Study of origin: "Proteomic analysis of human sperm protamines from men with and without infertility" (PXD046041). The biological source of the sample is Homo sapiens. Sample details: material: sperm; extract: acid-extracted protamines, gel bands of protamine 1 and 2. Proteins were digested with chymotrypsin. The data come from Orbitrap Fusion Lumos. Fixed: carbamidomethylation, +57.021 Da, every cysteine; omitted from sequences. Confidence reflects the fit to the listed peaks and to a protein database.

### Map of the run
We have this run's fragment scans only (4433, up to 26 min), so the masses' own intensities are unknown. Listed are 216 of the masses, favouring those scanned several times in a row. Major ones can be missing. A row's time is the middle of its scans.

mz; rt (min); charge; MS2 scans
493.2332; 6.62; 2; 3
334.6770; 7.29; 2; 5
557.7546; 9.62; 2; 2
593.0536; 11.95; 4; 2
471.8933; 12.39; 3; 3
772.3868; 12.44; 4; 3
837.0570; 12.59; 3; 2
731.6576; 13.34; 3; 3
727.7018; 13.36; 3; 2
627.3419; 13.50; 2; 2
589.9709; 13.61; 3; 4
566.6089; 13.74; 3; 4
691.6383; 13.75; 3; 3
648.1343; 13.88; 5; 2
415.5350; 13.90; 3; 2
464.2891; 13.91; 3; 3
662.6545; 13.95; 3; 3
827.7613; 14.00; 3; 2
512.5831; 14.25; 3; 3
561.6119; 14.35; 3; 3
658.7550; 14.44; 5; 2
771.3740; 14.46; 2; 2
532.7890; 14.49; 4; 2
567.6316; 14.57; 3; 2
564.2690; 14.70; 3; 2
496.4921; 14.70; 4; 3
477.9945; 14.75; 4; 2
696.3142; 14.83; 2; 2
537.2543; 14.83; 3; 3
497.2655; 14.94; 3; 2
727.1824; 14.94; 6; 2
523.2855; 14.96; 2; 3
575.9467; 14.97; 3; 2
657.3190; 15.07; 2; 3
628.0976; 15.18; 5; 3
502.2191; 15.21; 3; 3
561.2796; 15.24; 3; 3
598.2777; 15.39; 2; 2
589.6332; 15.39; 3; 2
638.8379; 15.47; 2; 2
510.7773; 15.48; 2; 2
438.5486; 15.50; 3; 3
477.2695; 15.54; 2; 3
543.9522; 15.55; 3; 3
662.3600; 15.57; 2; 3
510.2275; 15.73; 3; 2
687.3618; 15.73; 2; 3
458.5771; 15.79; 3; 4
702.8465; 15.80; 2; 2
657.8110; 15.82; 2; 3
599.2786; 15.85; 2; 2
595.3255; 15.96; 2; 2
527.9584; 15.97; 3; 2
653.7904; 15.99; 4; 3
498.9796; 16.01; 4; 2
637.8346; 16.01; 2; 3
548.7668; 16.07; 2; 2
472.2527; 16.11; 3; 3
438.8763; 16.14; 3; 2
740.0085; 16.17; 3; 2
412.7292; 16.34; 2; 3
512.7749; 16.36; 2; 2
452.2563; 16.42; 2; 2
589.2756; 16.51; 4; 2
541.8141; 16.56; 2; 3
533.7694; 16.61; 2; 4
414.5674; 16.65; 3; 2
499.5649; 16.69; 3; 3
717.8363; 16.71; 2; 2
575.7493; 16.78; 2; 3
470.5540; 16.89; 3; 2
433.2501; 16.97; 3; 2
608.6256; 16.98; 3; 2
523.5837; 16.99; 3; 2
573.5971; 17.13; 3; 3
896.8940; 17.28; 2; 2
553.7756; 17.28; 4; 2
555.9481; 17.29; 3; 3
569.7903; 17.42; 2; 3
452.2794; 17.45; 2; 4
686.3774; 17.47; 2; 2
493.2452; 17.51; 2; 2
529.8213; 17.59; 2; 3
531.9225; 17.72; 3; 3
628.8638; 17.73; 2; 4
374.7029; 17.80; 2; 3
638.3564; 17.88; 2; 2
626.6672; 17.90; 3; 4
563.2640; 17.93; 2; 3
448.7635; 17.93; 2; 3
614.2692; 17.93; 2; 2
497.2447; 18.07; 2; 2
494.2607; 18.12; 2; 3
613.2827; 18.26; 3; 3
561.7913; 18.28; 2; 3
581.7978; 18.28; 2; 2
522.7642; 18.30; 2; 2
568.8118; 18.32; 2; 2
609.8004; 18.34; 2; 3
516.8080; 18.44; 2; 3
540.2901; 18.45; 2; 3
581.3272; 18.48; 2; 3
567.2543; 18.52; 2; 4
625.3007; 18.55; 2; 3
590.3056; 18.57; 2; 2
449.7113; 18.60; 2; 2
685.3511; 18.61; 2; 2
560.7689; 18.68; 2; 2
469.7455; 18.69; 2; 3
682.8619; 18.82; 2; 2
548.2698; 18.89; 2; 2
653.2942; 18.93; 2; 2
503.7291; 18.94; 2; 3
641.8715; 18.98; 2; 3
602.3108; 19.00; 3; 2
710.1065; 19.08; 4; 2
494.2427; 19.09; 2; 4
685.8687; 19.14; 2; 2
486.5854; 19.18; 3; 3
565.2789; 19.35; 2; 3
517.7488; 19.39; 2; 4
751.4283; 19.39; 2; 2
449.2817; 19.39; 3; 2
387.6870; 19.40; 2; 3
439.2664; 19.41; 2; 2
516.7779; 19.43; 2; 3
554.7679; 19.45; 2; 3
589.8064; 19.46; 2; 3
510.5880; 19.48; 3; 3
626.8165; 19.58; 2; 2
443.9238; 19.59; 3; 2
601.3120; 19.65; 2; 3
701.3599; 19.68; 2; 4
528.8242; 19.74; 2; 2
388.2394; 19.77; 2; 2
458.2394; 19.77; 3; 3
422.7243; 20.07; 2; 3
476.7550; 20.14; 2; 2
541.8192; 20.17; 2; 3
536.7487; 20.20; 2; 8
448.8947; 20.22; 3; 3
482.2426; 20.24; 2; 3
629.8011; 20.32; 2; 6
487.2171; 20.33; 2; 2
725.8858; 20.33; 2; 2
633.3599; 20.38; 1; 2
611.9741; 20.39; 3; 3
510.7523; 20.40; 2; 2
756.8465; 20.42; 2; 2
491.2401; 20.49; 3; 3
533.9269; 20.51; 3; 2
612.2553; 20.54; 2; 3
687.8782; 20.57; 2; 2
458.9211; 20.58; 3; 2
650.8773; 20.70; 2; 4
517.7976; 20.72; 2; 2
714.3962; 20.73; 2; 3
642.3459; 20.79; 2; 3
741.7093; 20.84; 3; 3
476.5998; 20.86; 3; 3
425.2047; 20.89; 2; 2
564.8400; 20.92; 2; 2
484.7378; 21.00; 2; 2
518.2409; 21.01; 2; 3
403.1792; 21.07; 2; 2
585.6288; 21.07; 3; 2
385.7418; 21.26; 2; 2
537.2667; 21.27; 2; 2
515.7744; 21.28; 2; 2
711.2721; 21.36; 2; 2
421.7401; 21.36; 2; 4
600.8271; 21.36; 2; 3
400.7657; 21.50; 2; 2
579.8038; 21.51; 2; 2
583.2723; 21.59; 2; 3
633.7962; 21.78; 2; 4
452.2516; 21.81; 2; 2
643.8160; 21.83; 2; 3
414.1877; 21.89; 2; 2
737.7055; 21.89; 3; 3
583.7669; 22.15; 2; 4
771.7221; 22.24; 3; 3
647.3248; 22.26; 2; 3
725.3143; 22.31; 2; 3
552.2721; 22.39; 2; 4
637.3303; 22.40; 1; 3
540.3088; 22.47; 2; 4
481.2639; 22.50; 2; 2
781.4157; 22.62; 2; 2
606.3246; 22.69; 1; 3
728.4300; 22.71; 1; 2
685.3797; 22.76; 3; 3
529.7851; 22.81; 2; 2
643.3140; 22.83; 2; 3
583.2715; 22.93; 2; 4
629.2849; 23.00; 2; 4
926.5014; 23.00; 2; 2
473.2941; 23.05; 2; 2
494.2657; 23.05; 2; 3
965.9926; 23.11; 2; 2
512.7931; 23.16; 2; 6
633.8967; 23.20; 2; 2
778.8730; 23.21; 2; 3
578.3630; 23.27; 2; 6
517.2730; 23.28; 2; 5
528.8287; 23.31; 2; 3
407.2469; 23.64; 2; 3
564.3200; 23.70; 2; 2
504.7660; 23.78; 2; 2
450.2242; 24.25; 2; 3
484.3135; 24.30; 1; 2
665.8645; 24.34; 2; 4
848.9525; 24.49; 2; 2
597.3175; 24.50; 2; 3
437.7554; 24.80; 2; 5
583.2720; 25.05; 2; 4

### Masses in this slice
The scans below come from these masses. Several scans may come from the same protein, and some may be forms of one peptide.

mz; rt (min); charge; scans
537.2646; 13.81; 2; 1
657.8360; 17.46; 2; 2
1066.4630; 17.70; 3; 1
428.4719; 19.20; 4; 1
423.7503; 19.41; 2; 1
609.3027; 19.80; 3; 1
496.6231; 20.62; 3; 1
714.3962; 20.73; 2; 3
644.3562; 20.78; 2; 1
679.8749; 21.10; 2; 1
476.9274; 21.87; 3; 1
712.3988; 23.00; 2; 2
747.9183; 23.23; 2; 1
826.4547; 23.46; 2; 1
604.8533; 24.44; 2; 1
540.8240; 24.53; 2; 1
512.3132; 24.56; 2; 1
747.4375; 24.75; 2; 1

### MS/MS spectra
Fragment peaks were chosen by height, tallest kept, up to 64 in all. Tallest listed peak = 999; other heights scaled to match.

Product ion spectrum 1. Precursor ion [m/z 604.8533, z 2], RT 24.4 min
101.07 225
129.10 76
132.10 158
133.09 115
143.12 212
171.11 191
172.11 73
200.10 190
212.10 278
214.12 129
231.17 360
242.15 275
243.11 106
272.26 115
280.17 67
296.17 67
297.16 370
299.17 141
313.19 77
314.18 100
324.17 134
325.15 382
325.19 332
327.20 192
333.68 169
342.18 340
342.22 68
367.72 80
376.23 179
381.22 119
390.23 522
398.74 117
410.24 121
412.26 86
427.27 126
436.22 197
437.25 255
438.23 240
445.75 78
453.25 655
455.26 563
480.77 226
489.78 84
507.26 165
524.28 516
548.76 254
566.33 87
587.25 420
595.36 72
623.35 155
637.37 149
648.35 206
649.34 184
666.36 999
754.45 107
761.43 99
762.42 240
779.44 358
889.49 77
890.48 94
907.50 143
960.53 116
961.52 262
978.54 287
Interpretation: QGGVLPNIQAVL
How sure: confident
Explained peaks: 101.07 a1, 132.10 y1, 143.12 int(AV-CO), 171.11 int(AV), 172.11 int(QA-CO), 200.10 int(QA), 212.10 int(PN), 214.12 int(GGV), 231.17 y2, 242.15 int(IQ), 243.11 b3, 299.17 int(QAV), 313.19 int(IQA), 314.18 a4, 324.17 b4-H2O, 325.15 b4-NH3, 325.19 int(LPN), 327.20 int(GGVL), 342.18 b4, 412.26 y4-H2O, 437.25 b5-H2O, 438.23 b5-NH3, 453.25 int(PNIQ), 455.26 b5, 524.28 int(PNIQA), 623.35 int(PNIQAV), 648.35 b7-H2O, 649.34 b7-NH3, 666.36 b7, 754.45 y7, 761.43 b8-H2O, 762.42 b8-NH3, 779.44 b8, 889.49 b9-H2O, 890.48 b9-NH3, 907.50 b9, 960.53 b10-H2O, 961.52 b10-NH3, 978.54 b10

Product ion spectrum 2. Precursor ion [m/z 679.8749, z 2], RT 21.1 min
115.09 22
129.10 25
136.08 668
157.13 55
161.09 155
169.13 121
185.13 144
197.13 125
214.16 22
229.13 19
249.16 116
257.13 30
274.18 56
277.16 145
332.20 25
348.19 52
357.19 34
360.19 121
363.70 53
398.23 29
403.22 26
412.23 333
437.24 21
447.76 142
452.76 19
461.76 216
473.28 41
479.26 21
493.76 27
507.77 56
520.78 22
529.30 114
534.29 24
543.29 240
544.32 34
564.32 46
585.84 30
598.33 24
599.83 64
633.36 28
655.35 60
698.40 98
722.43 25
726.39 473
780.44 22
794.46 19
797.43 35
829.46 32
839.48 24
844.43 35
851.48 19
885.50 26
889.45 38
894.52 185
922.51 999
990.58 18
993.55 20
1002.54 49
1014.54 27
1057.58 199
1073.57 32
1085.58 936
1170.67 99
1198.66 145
Interpretation: AERIGAGAPVYLAA
How sure: confident
Explained peaks: 136.08 imm(Y), 157.13 int(LA-CO), 161.09 y2, 169.13 int(PV-CO), 185.13 int(LA), 197.13 int(PV), 249.16 int(YL-CO), 257.13 int(GAGA), 274.18 y3, 277.16 int(YL), 348.19 int(YLA), 357.19 b3, 360.19 int(PVY), 363.70 b8(2+), 403.22 b9-H2O(2+), 412.23 b9(2+), 437.24 y4, 452.76 b10-H2O(2+), 461.76 b10(2+), 473.28 int(PVYL), 534.29 b11-H2O(2+), 543.29 b11(2+), 544.32 int(PVYLA), 598.33 b6, 599.83 b12(2+), 633.36 y6, 655.35 b7, 698.40 a8, 726.39 b8, 894.52 a10, 922.51 b10, 1057.58 a11, 1085.58 b11, 1170.67 a12, 1198.66 b12

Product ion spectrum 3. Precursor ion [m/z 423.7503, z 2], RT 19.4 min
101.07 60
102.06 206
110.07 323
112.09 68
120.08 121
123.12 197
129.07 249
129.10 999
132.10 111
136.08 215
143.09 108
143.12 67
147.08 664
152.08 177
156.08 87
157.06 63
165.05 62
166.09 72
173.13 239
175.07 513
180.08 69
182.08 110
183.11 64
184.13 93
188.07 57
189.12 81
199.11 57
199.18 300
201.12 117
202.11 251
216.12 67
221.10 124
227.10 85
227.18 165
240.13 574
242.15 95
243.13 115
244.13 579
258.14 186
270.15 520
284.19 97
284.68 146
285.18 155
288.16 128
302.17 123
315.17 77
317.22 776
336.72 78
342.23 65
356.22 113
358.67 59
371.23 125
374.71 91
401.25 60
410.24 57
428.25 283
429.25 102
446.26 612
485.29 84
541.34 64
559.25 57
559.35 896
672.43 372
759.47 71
Interpretation: SSLLEKGL
How sure: confident
Explained peaks: 102.06 imm(E), 132.10 y1, 147.08 a2, 157.06 b2-H2O, 173.13 int(SL-CO), 175.07 b2, 183.11 int(SL-H2O), 189.12 y2, 199.18 int(LL-CO), 201.12 int(SL), 227.18 int(LL), 240.13 int(EK-H2O), 243.13 int(LE), 258.14 int(EK), 270.15 b3-H2O, 288.16 b3, 315.17 int(EKG), 317.22 y3, 336.72 y6(2+), 356.22 int(LLE), 371.23 y7-H2O(2+), 428.25 y4-H2O, 446.26 y4, 559.35 y5, 672.43 y6, 759.47 y7

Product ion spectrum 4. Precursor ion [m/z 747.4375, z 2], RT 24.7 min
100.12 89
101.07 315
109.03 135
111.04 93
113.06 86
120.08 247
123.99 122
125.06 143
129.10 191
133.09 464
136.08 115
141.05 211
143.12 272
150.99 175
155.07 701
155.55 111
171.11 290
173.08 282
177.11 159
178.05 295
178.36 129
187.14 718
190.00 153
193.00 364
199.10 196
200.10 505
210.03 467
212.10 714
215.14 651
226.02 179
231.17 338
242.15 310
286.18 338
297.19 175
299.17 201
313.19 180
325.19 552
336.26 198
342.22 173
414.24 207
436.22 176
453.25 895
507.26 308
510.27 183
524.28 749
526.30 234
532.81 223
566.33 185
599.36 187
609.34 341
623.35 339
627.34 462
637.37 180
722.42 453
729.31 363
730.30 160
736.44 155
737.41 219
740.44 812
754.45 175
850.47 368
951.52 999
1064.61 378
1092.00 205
Relative to scan 1, the neutral mass is about 285.17 Da heavier. The peaks in common include that scan's y2 and y7. Moved by the same mass: scan 1's b4 to 627.34 (b7 here), b5 to 740.44 (b8 here), b7 to 951.52 (b10 here), b8 to 1064.61 (b11 here).
Interpretation: TIAQGGVLPNIQAVL
How sure: confident
Explained peaks: 101.07 imm(Q), 187.14 a2, 215.14 b2, 231.17 y2, 286.18 b3, 299.17 int(QAV), 313.19 int(IAQ), 325.19 int(LPN), 414.24 b4, 453.25 b5-H2O, 524.28 int(PNIQA), 599.36 a7, 609.34 b7-H2O, 623.35 int(PNIQAV), 627.34 b7, 722.42 b8-H2O, 740.44 b8, 754.45 y7, 951.52 b10, 1064.61 b11

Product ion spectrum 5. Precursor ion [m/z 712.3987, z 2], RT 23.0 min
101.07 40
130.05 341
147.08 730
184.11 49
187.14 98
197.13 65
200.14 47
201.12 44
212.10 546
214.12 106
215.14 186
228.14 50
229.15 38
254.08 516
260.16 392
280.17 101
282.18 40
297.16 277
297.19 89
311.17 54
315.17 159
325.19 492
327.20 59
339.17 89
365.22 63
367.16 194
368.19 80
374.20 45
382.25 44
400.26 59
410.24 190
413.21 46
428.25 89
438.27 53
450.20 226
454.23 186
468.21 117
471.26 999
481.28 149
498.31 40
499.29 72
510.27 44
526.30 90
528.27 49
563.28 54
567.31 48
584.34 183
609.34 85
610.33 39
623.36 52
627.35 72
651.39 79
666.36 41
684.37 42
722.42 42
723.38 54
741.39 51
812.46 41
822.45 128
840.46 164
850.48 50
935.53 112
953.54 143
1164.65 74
Interpretation: GGVTIAQGGVLPNIQ
How sure: confident
Explained peaks: 101.07 imm(Q), 130.05 y1-NH3, 147.08 y1, 184.11 int(PN-CO), 187.14 int(TI-CO), 197.13 int(TI-H2O), 200.14 int(NI-CO), 201.12 int(VT), 212.10 int(PN), 214.12 b3, 215.14 int(TI), 228.14 int(NI), 260.16 y2, 297.16 b4-H2O, 315.17 b4, 325.19 int(LPN), 327.20 int(GGVL), 374.20 y3, 400.26 a5, 410.24 b5-H2O, 428.25 b5, 438.27 int(LPNI), 454.23 y4-NH3, 471.26 y4, 481.28 b6-H2O, 499.29 b6, 567.31 y5-NH3, 584.34 y5, 609.34 b7-H2O, 610.33 b7-NH3, 627.35 b7, 666.36 b8-H2O, 684.37 b8, 723.38 b9-H2O, 741.39 b9, 812.46 a10, 822.45 b10-H2O, 840.46 b10, 935.53 b11-H2O, 953.54 b11, 1164.65 b13

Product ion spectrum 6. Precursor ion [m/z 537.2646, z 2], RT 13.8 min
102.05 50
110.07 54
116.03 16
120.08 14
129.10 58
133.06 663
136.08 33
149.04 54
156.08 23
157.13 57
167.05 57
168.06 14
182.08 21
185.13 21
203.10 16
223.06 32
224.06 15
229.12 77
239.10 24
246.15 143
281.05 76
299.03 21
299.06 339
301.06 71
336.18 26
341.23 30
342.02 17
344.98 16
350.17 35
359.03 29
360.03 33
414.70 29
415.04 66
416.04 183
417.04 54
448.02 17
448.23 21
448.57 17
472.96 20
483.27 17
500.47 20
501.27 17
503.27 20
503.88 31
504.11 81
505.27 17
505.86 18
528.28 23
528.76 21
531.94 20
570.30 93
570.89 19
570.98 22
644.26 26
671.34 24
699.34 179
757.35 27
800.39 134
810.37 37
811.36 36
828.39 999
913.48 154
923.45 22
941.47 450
Interpretation: AIRNDEELN
How sure: confident
Explained peaks: 102.05 imm(E), 116.03 y1-NH3, 133.06 y1, 157.13 a2, 185.13 b2, 229.12 y2-NH3, 246.15 y2, 341.23 b3, 350.17 b6(2+), 414.70 b7(2+), 528.76 precursor-NH3(2+), 570.30 b5, 671.34 a6, 699.34 b6, 800.39 a7, 810.37 b7-H2O, 811.36 b7-NH3, 828.39 b7, 913.48 a8, 923.45 b8-H2O, 941.47 b8

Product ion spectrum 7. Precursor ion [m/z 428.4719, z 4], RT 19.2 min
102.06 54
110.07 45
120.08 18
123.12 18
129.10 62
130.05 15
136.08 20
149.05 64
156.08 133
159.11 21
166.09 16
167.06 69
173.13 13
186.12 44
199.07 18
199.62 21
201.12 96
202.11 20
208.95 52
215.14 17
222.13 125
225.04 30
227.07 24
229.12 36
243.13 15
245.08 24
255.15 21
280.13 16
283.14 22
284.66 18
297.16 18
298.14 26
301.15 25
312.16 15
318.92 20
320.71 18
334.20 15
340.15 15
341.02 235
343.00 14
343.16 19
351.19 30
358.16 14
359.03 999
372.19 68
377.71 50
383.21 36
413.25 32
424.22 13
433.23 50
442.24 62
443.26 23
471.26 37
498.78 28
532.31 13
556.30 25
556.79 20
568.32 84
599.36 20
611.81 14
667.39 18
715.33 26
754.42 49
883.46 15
Interpretation: GKDAVEDLESVGKGAVH
How sure: confident
Explained peaks: 102.06 imm(E), 110.07 imm(H), 156.08 y1, 186.12 b2, 255.15 y2, 283.14 b3-H2O, 284.66 y6(2+), 301.15 b3, 334.20 y7(2+), 340.15 int(EDL-H2O), 358.16 int(EDL), 372.19 b4, 377.71 y8(2+), 383.21 y4, 433.23 y9-H2O(2+), 442.24 y9(2+), 443.26 a5, 471.26 b5, 498.78 y10(2+), 556.30 y11(2+), 568.32 y6, 611.81 y12-H2O(2+), 667.39 y7, 715.33 b7, 754.42 y8, 883.46 y9

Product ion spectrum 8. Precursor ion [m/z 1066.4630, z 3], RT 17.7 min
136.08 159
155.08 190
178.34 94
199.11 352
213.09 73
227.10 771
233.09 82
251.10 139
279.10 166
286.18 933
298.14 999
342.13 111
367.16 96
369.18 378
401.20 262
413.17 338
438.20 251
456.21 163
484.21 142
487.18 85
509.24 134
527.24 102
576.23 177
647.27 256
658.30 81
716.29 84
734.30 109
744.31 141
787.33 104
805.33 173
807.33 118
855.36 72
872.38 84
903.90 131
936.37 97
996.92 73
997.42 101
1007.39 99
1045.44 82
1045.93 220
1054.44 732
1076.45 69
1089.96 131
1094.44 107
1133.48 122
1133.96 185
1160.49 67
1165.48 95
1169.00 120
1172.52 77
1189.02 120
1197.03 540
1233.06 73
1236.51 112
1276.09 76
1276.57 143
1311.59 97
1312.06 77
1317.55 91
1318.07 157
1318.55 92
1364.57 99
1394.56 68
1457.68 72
Interpretation: YDPEAASAPGSGNPCHEASAAQKENAGEDPGL
How sure: fairly confident
Explained peaks: 136.08 imm(Y), 251.10 a2, 279.10 b2, 286.18 y3, 298.14 int(PEA), 342.13 int(DPE), 369.18 int(PEAA), 401.20 y4, 456.21 int(PEAAS), 487.18 b4-H2O, 527.24 int(PEAASA), 576.23 b5, 647.27 b6, 658.30 y7, 716.29 b7-H2O, 734.30 b7, 787.33 b8-H2O, 805.33 b8, 1076.45 y21(2+), 1197.03 y24(2+), 1311.59 y27(2+), 1457.68 y15

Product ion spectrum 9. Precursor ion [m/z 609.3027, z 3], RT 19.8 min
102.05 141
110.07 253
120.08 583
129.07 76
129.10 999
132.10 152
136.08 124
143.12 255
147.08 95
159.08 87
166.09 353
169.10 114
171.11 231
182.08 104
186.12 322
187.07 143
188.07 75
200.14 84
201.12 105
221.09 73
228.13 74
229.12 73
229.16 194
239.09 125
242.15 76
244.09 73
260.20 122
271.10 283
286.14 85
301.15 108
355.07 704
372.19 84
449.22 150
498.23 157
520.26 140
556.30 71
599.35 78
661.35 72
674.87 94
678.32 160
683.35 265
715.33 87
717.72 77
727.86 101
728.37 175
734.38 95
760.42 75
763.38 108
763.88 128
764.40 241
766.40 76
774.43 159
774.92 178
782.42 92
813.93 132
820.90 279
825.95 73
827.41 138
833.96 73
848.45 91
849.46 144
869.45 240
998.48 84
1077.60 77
Against scan 7, the neutral mass is about 115.03 Da heavier. The peaks in common include scan 7's b2, b3, b4 and b7. Shifted by that mass: that scan's y1 to 271.10 (y2 here), y4 to 498.23 (y5 here), y6 to 683.35 (y7 here), y7 to 782.42 (y8 here), y8 to 869.45 (y9 here).
Interpretation: GKDAVEDLESVGKGAVHD
How sure: confident
Explained peaks: 102.05 imm(E), 110.07 imm(H), 169.10 b2-NH3, 186.12 b2, 228.13 int(GAV), 271.10 y2, 286.14 int(DAV), 301.15 b3, 372.19 b4, 498.23 y5, 556.30 y11(2+), 678.32 y13(2+), 683.35 y7, 715.33 b7, 727.86 y14(2+), 728.37 y14(2+) isotope, 763.38 y15(2+), 763.88 y15(2+) isotope, 764.40 y8-H2O, 782.42 y8, 820.90 y16(2+), 869.45 y9, 998.48 y10

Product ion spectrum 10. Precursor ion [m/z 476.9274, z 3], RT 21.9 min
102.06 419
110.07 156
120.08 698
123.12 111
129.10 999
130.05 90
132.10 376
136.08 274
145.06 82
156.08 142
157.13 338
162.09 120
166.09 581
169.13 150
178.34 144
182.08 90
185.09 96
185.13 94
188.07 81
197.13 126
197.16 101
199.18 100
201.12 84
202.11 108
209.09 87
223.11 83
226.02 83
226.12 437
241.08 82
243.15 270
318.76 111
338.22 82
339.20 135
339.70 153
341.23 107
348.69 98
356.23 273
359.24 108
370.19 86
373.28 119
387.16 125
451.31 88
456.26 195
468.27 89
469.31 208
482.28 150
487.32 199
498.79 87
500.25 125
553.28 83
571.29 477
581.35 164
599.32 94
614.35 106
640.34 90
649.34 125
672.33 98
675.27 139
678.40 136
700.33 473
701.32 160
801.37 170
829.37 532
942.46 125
Interpretation: AIRN(+0.98)DEELNKLL
How sure: confident
Explained peaks: 102.06 imm(E), 132.10 y1, 157.13 a2, 185.13 b2, 341.23 b3, 356.23 int(LNK), 373.28 y3, 387.16 int(RN(+0.98)D), 456.26 b4, 469.31 y4-H2O, 487.32 y4, 553.28 b5-H2O, 571.29 b5, 640.34 b11-H2O(2+), 649.34 b11(2+), 672.33 a6, 700.33 b6, 801.37 a7, 829.37 b7, 942.46 b8

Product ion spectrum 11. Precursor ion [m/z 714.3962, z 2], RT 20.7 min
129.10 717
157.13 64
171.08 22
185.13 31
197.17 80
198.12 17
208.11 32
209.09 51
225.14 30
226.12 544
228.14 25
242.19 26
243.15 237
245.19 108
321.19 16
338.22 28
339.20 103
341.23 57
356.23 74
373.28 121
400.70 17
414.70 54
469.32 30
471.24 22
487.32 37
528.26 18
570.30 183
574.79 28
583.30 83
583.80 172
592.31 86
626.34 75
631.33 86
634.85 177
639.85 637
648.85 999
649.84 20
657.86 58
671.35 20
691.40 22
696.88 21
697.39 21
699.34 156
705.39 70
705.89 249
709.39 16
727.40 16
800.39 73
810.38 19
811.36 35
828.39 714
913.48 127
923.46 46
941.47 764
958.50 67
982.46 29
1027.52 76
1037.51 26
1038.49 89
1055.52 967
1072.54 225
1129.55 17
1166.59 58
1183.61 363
Relative to scan 10, the neutral mass is about 0.98 Da lighter. The peaks in common include scan 10's b2, b3, y3 and y4. Moved by the same mass, divided by the ion's charge: that scan's b5 to 570.30, b6 to 699.34, b7 to 828.39, b8 to 941.47, b11(2+) to 648.85.
Interpretation: AIRNDEELNKLL
How sure: confident
Explained peaks: 157.13 a2, 185.13 b2, 228.14 int(LN), 242.19 int(KL), 243.15 int(NK), 245.19 y2, 341.23 b3, 356.23 int(LNK), 373.28 y3, 414.70 b7(2+), 469.32 y4-H2O, 471.24 b8(2+), 487.32 y4, 528.26 b9(2+), 570.30 b5, 583.30 b10-H2O(2+), 583.80 b10-NH3(2+), 592.31 b10(2+), 639.85 b11-H2O(2+), 648.85 b11(2+), 671.35 a6, 699.34 b6, 705.39 precursor-H2O(2+), 705.89 precursor-NH3(2+), 800.39 a7, 810.38 b7-H2O, 811.36 b7-NH3, 828.39 b7, 913.48 a8, 923.46 b8-H2O, 941.47 b8, 1027.52 a9, 1037.51 b9-H2O, 1038.49 b9-NH3, 1055.52 b9, 1166.59 b10-NH3, 1183.61 b10

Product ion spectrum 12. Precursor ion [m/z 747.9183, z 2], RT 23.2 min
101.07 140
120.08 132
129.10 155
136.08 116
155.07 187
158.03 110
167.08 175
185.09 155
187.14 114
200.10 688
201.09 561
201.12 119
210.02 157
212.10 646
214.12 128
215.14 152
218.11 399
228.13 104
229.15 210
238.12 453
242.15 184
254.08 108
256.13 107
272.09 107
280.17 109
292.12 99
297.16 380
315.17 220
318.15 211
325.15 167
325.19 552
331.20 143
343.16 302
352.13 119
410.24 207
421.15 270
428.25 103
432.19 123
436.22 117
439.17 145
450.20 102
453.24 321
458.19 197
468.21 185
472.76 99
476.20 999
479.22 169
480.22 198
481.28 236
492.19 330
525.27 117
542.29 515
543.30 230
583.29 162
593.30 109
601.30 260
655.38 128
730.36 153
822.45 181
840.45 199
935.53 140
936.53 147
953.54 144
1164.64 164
Compared with scan 5, this peptide measures about 71.04 Da heavier. Recurring here: that scan's b3, b4, b5, b10, b11 and b13. Shifted by that mass: scan 5's y1 to 218.11 (y2 here), y2 to 331.20 (y3 here), y4 to 542.29 (y5 here), y5 to 655.38 (y6 here).
Interpretation: GGVTIAQGGVLPNIQA
How sure: fairly confident
Explained peaks: 101.07 imm(Q), 200.10 y2-H2O, 201.09 y2-NH3, 214.12 b3, 218.11 y2, 297.16 b4-H2O, 315.17 b4, 325.19 int(LPN), 331.20 y3, 410.24 b5-H2O, 428.25 b5, 481.28 b6-H2O, 525.27 y5-NH3, 542.29 y5, 655.38 y6, 822.45 b10-H2O, 840.45 b10, 935.53 b11-H2O, 936.53 b11-NH3, 953.54 b11, 1164.64 b13

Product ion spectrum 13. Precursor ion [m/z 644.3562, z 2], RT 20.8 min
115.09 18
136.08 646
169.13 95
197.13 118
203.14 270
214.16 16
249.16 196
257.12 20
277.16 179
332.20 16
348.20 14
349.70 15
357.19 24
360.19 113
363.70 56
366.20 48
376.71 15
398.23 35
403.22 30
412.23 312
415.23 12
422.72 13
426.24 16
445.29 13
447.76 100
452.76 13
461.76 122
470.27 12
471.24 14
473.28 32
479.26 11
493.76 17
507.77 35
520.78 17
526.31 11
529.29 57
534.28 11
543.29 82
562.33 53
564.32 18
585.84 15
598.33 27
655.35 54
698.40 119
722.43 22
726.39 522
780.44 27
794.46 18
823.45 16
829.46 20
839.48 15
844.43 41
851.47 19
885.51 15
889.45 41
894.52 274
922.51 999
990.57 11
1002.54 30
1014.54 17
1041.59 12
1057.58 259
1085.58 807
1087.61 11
Compared with scan 2, this peptide measures about 71.04 Da lighter. Shared peaks include scan 2's b7, b8, b8(2+), b9(2+), b10, b10(2+), b11 and b11(2+). Moved by the same mass: that scan's y3 to 203.14 (y2 here), y4 to 366.20 (y3 here), y6 to 562.33 (y5 here).
Interpretation: AERIGAGAPVYLA
How sure: confident
Explained peaks: 136.08 imm(Y), 169.13 int(PV-CO), 197.13 int(PV), 203.14 y2, 249.16 int(YL-CO), 257.12 int(GAGA), 277.16 int(YL), 357.19 b3, 360.19 int(PVY), 363.70 b8(2+), 366.20 y3, 403.22 b9-H2O(2+), 412.23 b9(2+), 452.76 b10-H2O(2+), 461.76 b10(2+), 470.27 b4, 473.28 int(PVYL), 534.28 b11-H2O(2+), 543.29 b11(2+), 562.33 y5, 598.33 b6, 655.35 b7, 698.40 a8, 726.39 b8, 823.45 b9, 894.52 a10, 922.51 b10, 1057.58 a11, 1085.58 b11

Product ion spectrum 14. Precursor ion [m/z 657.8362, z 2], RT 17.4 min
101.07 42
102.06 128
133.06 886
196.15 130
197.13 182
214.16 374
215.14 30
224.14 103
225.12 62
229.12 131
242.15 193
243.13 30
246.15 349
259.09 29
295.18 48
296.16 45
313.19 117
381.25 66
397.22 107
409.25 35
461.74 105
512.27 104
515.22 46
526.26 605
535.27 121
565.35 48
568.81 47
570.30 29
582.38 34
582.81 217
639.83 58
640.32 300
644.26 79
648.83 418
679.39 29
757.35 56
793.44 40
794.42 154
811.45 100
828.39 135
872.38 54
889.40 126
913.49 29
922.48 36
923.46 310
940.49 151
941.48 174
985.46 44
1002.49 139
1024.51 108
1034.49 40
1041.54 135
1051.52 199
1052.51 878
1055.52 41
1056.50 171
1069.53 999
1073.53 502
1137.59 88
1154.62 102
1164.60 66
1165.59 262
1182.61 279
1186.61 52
Against scan 6, this peptide measures about 241.14 Da heavier. The peaks in common include that scan's y1 and y2. Moved by the same mass, divided by the ion's charge: that scan's b3 to 582.38 (b5 here), b5 to 811.45 (b7 here), b6 to 940.49 (b8 here), b7 to 1069.53 (b9 here), b7(2+) to 535.27 (b9(2+) here).
Interpretation: QLAIRNDEELN
How sure: confident
Explained peaks: 101.07 a1, 102.06 imm(E), 133.06 y1, 214.16 a2, 215.14 int(EL-CO), 224.14 b2-H2O, 225.12 b2-NH3, 229.12 y2-NH3, 242.15 b2, 243.13 int(EL), 246.15 y2, 259.09 int(EE), 295.18 b3-H2O, 296.16 b3-NH3, 313.19 b3, 397.22 b7-H2O(2+), 409.25 b4-NH3, 461.74 b8-H2O(2+), 515.22 int(RNDE), 526.26 b9-H2O(2+), 535.27 b9(2+), 565.35 b5-NH3, 582.38 b5, 582.81 b10-H2O(2+), 648.83 precursor-H2O(2+), 679.39 b6-NH3, 793.44 b7-H2O, 794.42 b7-NH3, 811.45 b7, 872.38 y7-NH3, 889.40 y7, 922.48 b8-H2O, 923.46 b8-NH3, 940.49 b8, 985.46 y8-NH3, 1002.49 y8, 1041.54 a9, 1051.52 b9-H2O, 1052.51 b9-NH3, 1055.52 y9-H2O, 1056.50 y9-NH3, 1069.53 b9, 1073.53 y9, 1154.62 a10, 1164.60 b10-H2O, 1165.59 b10-NH3, 1182.61 b10, 1186.61 y10

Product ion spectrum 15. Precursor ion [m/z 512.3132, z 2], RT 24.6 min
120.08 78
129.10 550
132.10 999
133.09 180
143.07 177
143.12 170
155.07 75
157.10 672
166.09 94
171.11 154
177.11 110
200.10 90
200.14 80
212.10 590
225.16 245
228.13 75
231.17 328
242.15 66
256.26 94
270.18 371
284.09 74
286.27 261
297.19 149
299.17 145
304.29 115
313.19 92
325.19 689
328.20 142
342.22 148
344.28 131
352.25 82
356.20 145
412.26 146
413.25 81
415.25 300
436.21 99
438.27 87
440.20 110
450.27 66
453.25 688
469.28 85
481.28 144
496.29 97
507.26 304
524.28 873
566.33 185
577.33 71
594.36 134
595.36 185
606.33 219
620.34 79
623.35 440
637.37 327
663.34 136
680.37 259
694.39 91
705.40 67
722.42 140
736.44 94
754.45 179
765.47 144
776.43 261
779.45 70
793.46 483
Compared with scan 1, this peptide measures about 185.08 Da lighter. Shared peaks include that scan's y1, y2 and y7. Moved by the same mass: that scan's b4 to 157.10 (b2 here), b5 to 270.18 (b3 here), b7 to 481.28 (b5 here), b8 to 594.36 (b6 here), b9 to 722.42 (b7 here).
Interpretation: GVLPNIQAVL
How sure: confident
Explained peaks: 129.10 a2, 132.10 y1, 157.10 b2, 231.17 y2, 270.18 b3, 299.17 int(QAV), 313.19 int(IQA), 325.19 int(LPN), 356.20 int(NIQ), 412.26 y4-H2O, 438.27 int(LPNI), 453.25 int(PNIQ), 481.28 b5, 524.28 int(PNIQA), 577.33 b6-NH3, 594.36 b6, 623.35 int(PNIQAV), 722.42 b7, 754.45 y7, 765.47 a8, 776.43 b8-NH3, 793.46 b8

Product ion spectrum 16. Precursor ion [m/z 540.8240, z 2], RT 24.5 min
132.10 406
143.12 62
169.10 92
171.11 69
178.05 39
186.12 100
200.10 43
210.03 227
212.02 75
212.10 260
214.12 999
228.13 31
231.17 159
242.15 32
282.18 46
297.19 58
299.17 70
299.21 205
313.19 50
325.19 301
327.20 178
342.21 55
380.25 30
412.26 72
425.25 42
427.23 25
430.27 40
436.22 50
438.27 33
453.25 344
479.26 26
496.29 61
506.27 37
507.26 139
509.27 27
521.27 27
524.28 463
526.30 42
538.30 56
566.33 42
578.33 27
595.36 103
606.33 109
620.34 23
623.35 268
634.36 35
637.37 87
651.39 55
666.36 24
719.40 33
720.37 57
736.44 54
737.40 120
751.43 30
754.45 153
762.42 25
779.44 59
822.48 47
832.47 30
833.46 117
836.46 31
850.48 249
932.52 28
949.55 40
Compared with scan 15, the neutral mass is about 57.02 Da heavier. Shared peaks include that scan's y1, y2 and y7. Shifted by that mass: scan 15's b2 to 214.12 (b3 here), b3 to 327.20 (b4 here), b5 to 538.30 (b6 here), b6 to 651.39 (b7 here), b7 to 779.44 (b8 here).
Interpretation: GGVLPNIQAVL
How sure: confident
Explained peaks: 132.10 y1, 186.12 a3, 214.12 b3, 231.17 y2, 299.17 int(QAV), 299.21 a4, 313.19 int(IQA), 325.19 int(LPN), 327.20 b4, 412.26 y4-H2O, 427.23 int(NIQA), 430.27 y4, 438.27 int(LPNI), 453.25 int(PNIQ), 521.27 b6-NH3, 524.28 int(PNIQA), 538.30 b6, 623.35 int(PNIQAV), 634.36 b7-NH3, 651.39 b7, 754.45 y7, 762.42 b8-NH3, 779.44 b8, 822.48 a9, 832.47 b9-H2O, 833.46 b9-NH3, 850.48 b9, 932.52 b10-NH3, 949.55 b10

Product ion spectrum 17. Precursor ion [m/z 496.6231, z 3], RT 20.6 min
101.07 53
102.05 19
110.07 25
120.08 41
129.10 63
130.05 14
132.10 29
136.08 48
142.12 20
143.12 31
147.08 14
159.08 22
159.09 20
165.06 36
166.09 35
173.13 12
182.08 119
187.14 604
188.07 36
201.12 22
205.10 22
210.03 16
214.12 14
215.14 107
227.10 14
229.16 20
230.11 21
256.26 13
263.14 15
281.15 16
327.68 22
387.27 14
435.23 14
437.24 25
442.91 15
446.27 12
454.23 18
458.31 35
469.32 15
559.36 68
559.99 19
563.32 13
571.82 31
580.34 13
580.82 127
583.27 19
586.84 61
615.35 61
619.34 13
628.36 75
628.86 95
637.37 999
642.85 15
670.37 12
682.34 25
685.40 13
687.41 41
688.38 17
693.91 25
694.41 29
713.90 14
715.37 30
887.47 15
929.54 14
Interpretation: TITSREIQTAVRL
How sure: confident
Explained peaks: 101.07 imm(Q), 102.05 imm(E), 132.10 y1, 187.14 a2, 215.14 b2, 230.11 int(QT), 387.27 y3, 458.31 y4, 559.36 y5, 586.84 y10(2+), 628.36 y11-H2O(2+), 628.86 y11-NH3(2+), 637.37 y11(2+), 670.37 b12-NH3(2+), 685.40 y12-NH3(2+), 687.41 y6, 693.91 y12(2+), 694.41 y12(2+) isotope, 929.54 y8

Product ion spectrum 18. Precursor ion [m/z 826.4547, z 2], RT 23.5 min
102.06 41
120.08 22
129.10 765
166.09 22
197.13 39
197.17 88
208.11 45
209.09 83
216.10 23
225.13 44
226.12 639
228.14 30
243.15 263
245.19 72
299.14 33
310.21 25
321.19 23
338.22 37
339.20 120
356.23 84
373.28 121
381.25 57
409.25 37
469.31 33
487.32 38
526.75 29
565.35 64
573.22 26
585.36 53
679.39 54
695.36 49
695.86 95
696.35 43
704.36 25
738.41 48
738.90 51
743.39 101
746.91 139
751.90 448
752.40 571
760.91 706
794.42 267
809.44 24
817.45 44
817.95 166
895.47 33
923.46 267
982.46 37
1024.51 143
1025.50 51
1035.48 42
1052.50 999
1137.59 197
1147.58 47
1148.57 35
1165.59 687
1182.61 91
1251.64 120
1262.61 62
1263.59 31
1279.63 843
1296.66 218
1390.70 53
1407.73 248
Against scan 11, this peptide measures about 224.12 Da heavier. The peaks in common include that scan's y2, y3 and y4. Moved by the same mass: that scan's b2 to 409.25 (b4 here), b3 to 565.35 (b5 here), b5 to 794.42 (b7 here), b6 to 923.46 (b8 here), b7 to 1052.50 (b9 here).
Interpretation: (-17.03)-QLAIRNDEELNKLL
How sure: confident
Explained peaks: 102.06 imm(E), 197.13 a2, 228.14 int(LN), 243.15 int(NK), 245.19 y2, 356.23 int(LNK), 373.28 y3, 381.25 a4, 409.25 b4, 469.31 y4-H2O, 487.32 y4, 526.75 b9(2+), 565.35 b5, 679.39 b6, 695.36 b12-H2O(2+), 695.86 b12-NH3(2+), 704.36 b12(2+), 751.90 b13-H2O(2+), 752.40 b13-NH3(2+), 760.91 b13(2+), 794.42 b7, 817.45 precursor-H2O(2+), 817.95 precursor-NH3(2+), 895.47 a8, 923.46 b8, 1024.51 a9, 1035.48 b9-NH3, 1052.50 b9, 1137.59 a10, 1147.58 b10-H2O, 1148.57 b10-NH3, 1165.59 b10, 1251.64 a11, 1262.61 b11-NH3, 1279.63 b11, 1390.70 b12-NH3, 1407.73 b12

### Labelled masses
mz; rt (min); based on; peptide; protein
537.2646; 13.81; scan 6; AIRNDEELN; H2AC1 (or a close relative)
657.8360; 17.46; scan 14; QLAIRNDEELN; H2AC1 (or a close relative)
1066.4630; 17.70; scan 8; YDPEAASAPGSGNPCHEASAAQKENAGEDPGL; DCD, a contaminant
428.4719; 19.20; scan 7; GKDAVEDLESVGKGAVH; DCD, a contaminant
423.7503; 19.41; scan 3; SSLLEKGL; DCD, a contaminant
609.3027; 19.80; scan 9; GKDAVEDLESVGKGAVHD; DCD, a contaminant
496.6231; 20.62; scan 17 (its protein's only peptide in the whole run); TITSREIQTAVRL; H2BC13 (or a close relative) (rests on one peptide)
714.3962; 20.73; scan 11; AIRNDEELNKLL; H2AC1 (or a close relative)
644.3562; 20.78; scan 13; AERIGAGAPVYLA; H2AC1
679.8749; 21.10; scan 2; AERIGAGAPVYLAA; H2AC1
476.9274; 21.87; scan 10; AIRN(+0.98)DEELNKLL; H2AC1 (or a close relative)
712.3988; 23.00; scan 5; GGVTIAQGGVLPNIQ; H2AC1 (or a close relative)
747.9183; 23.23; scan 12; GGVTIAQGGVLPNIQA; H2AC1 (or a close relative)
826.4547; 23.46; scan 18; (-17.03)-QLAIRNDEELNKLL; H2AC1 (or a close relative)
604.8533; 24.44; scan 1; QGGVLPNIQAVL; H2AC1 (or a close relative)
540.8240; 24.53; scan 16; GGVLPNIQAVL; H2AC1 (or a close relative)
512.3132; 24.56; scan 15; GVLPNIQAVL; H2AC1 (or a close relative)
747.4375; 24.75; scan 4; TIAQGGVLPNIQAVL; H2AC1 (or a close relative)

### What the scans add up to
- Scans 1, 2, 4, 5, 6, 10, 11, 12, 13, 14, 15, 16 and 18: 12 peptides of Histone H2A type 1-A (H2AC1, Q96QV6). These scans cover residues 41-54 and 85-116 of its 131 residues. 10 of the peptides could also come from a close relative.
- Scans 3, 7, 8 and 9: 4 peptides of Dermcidin (DCD, P81605), a common contaminant. These scans cover residues 20-51, 63-70 and 84-101 of its 110 residues.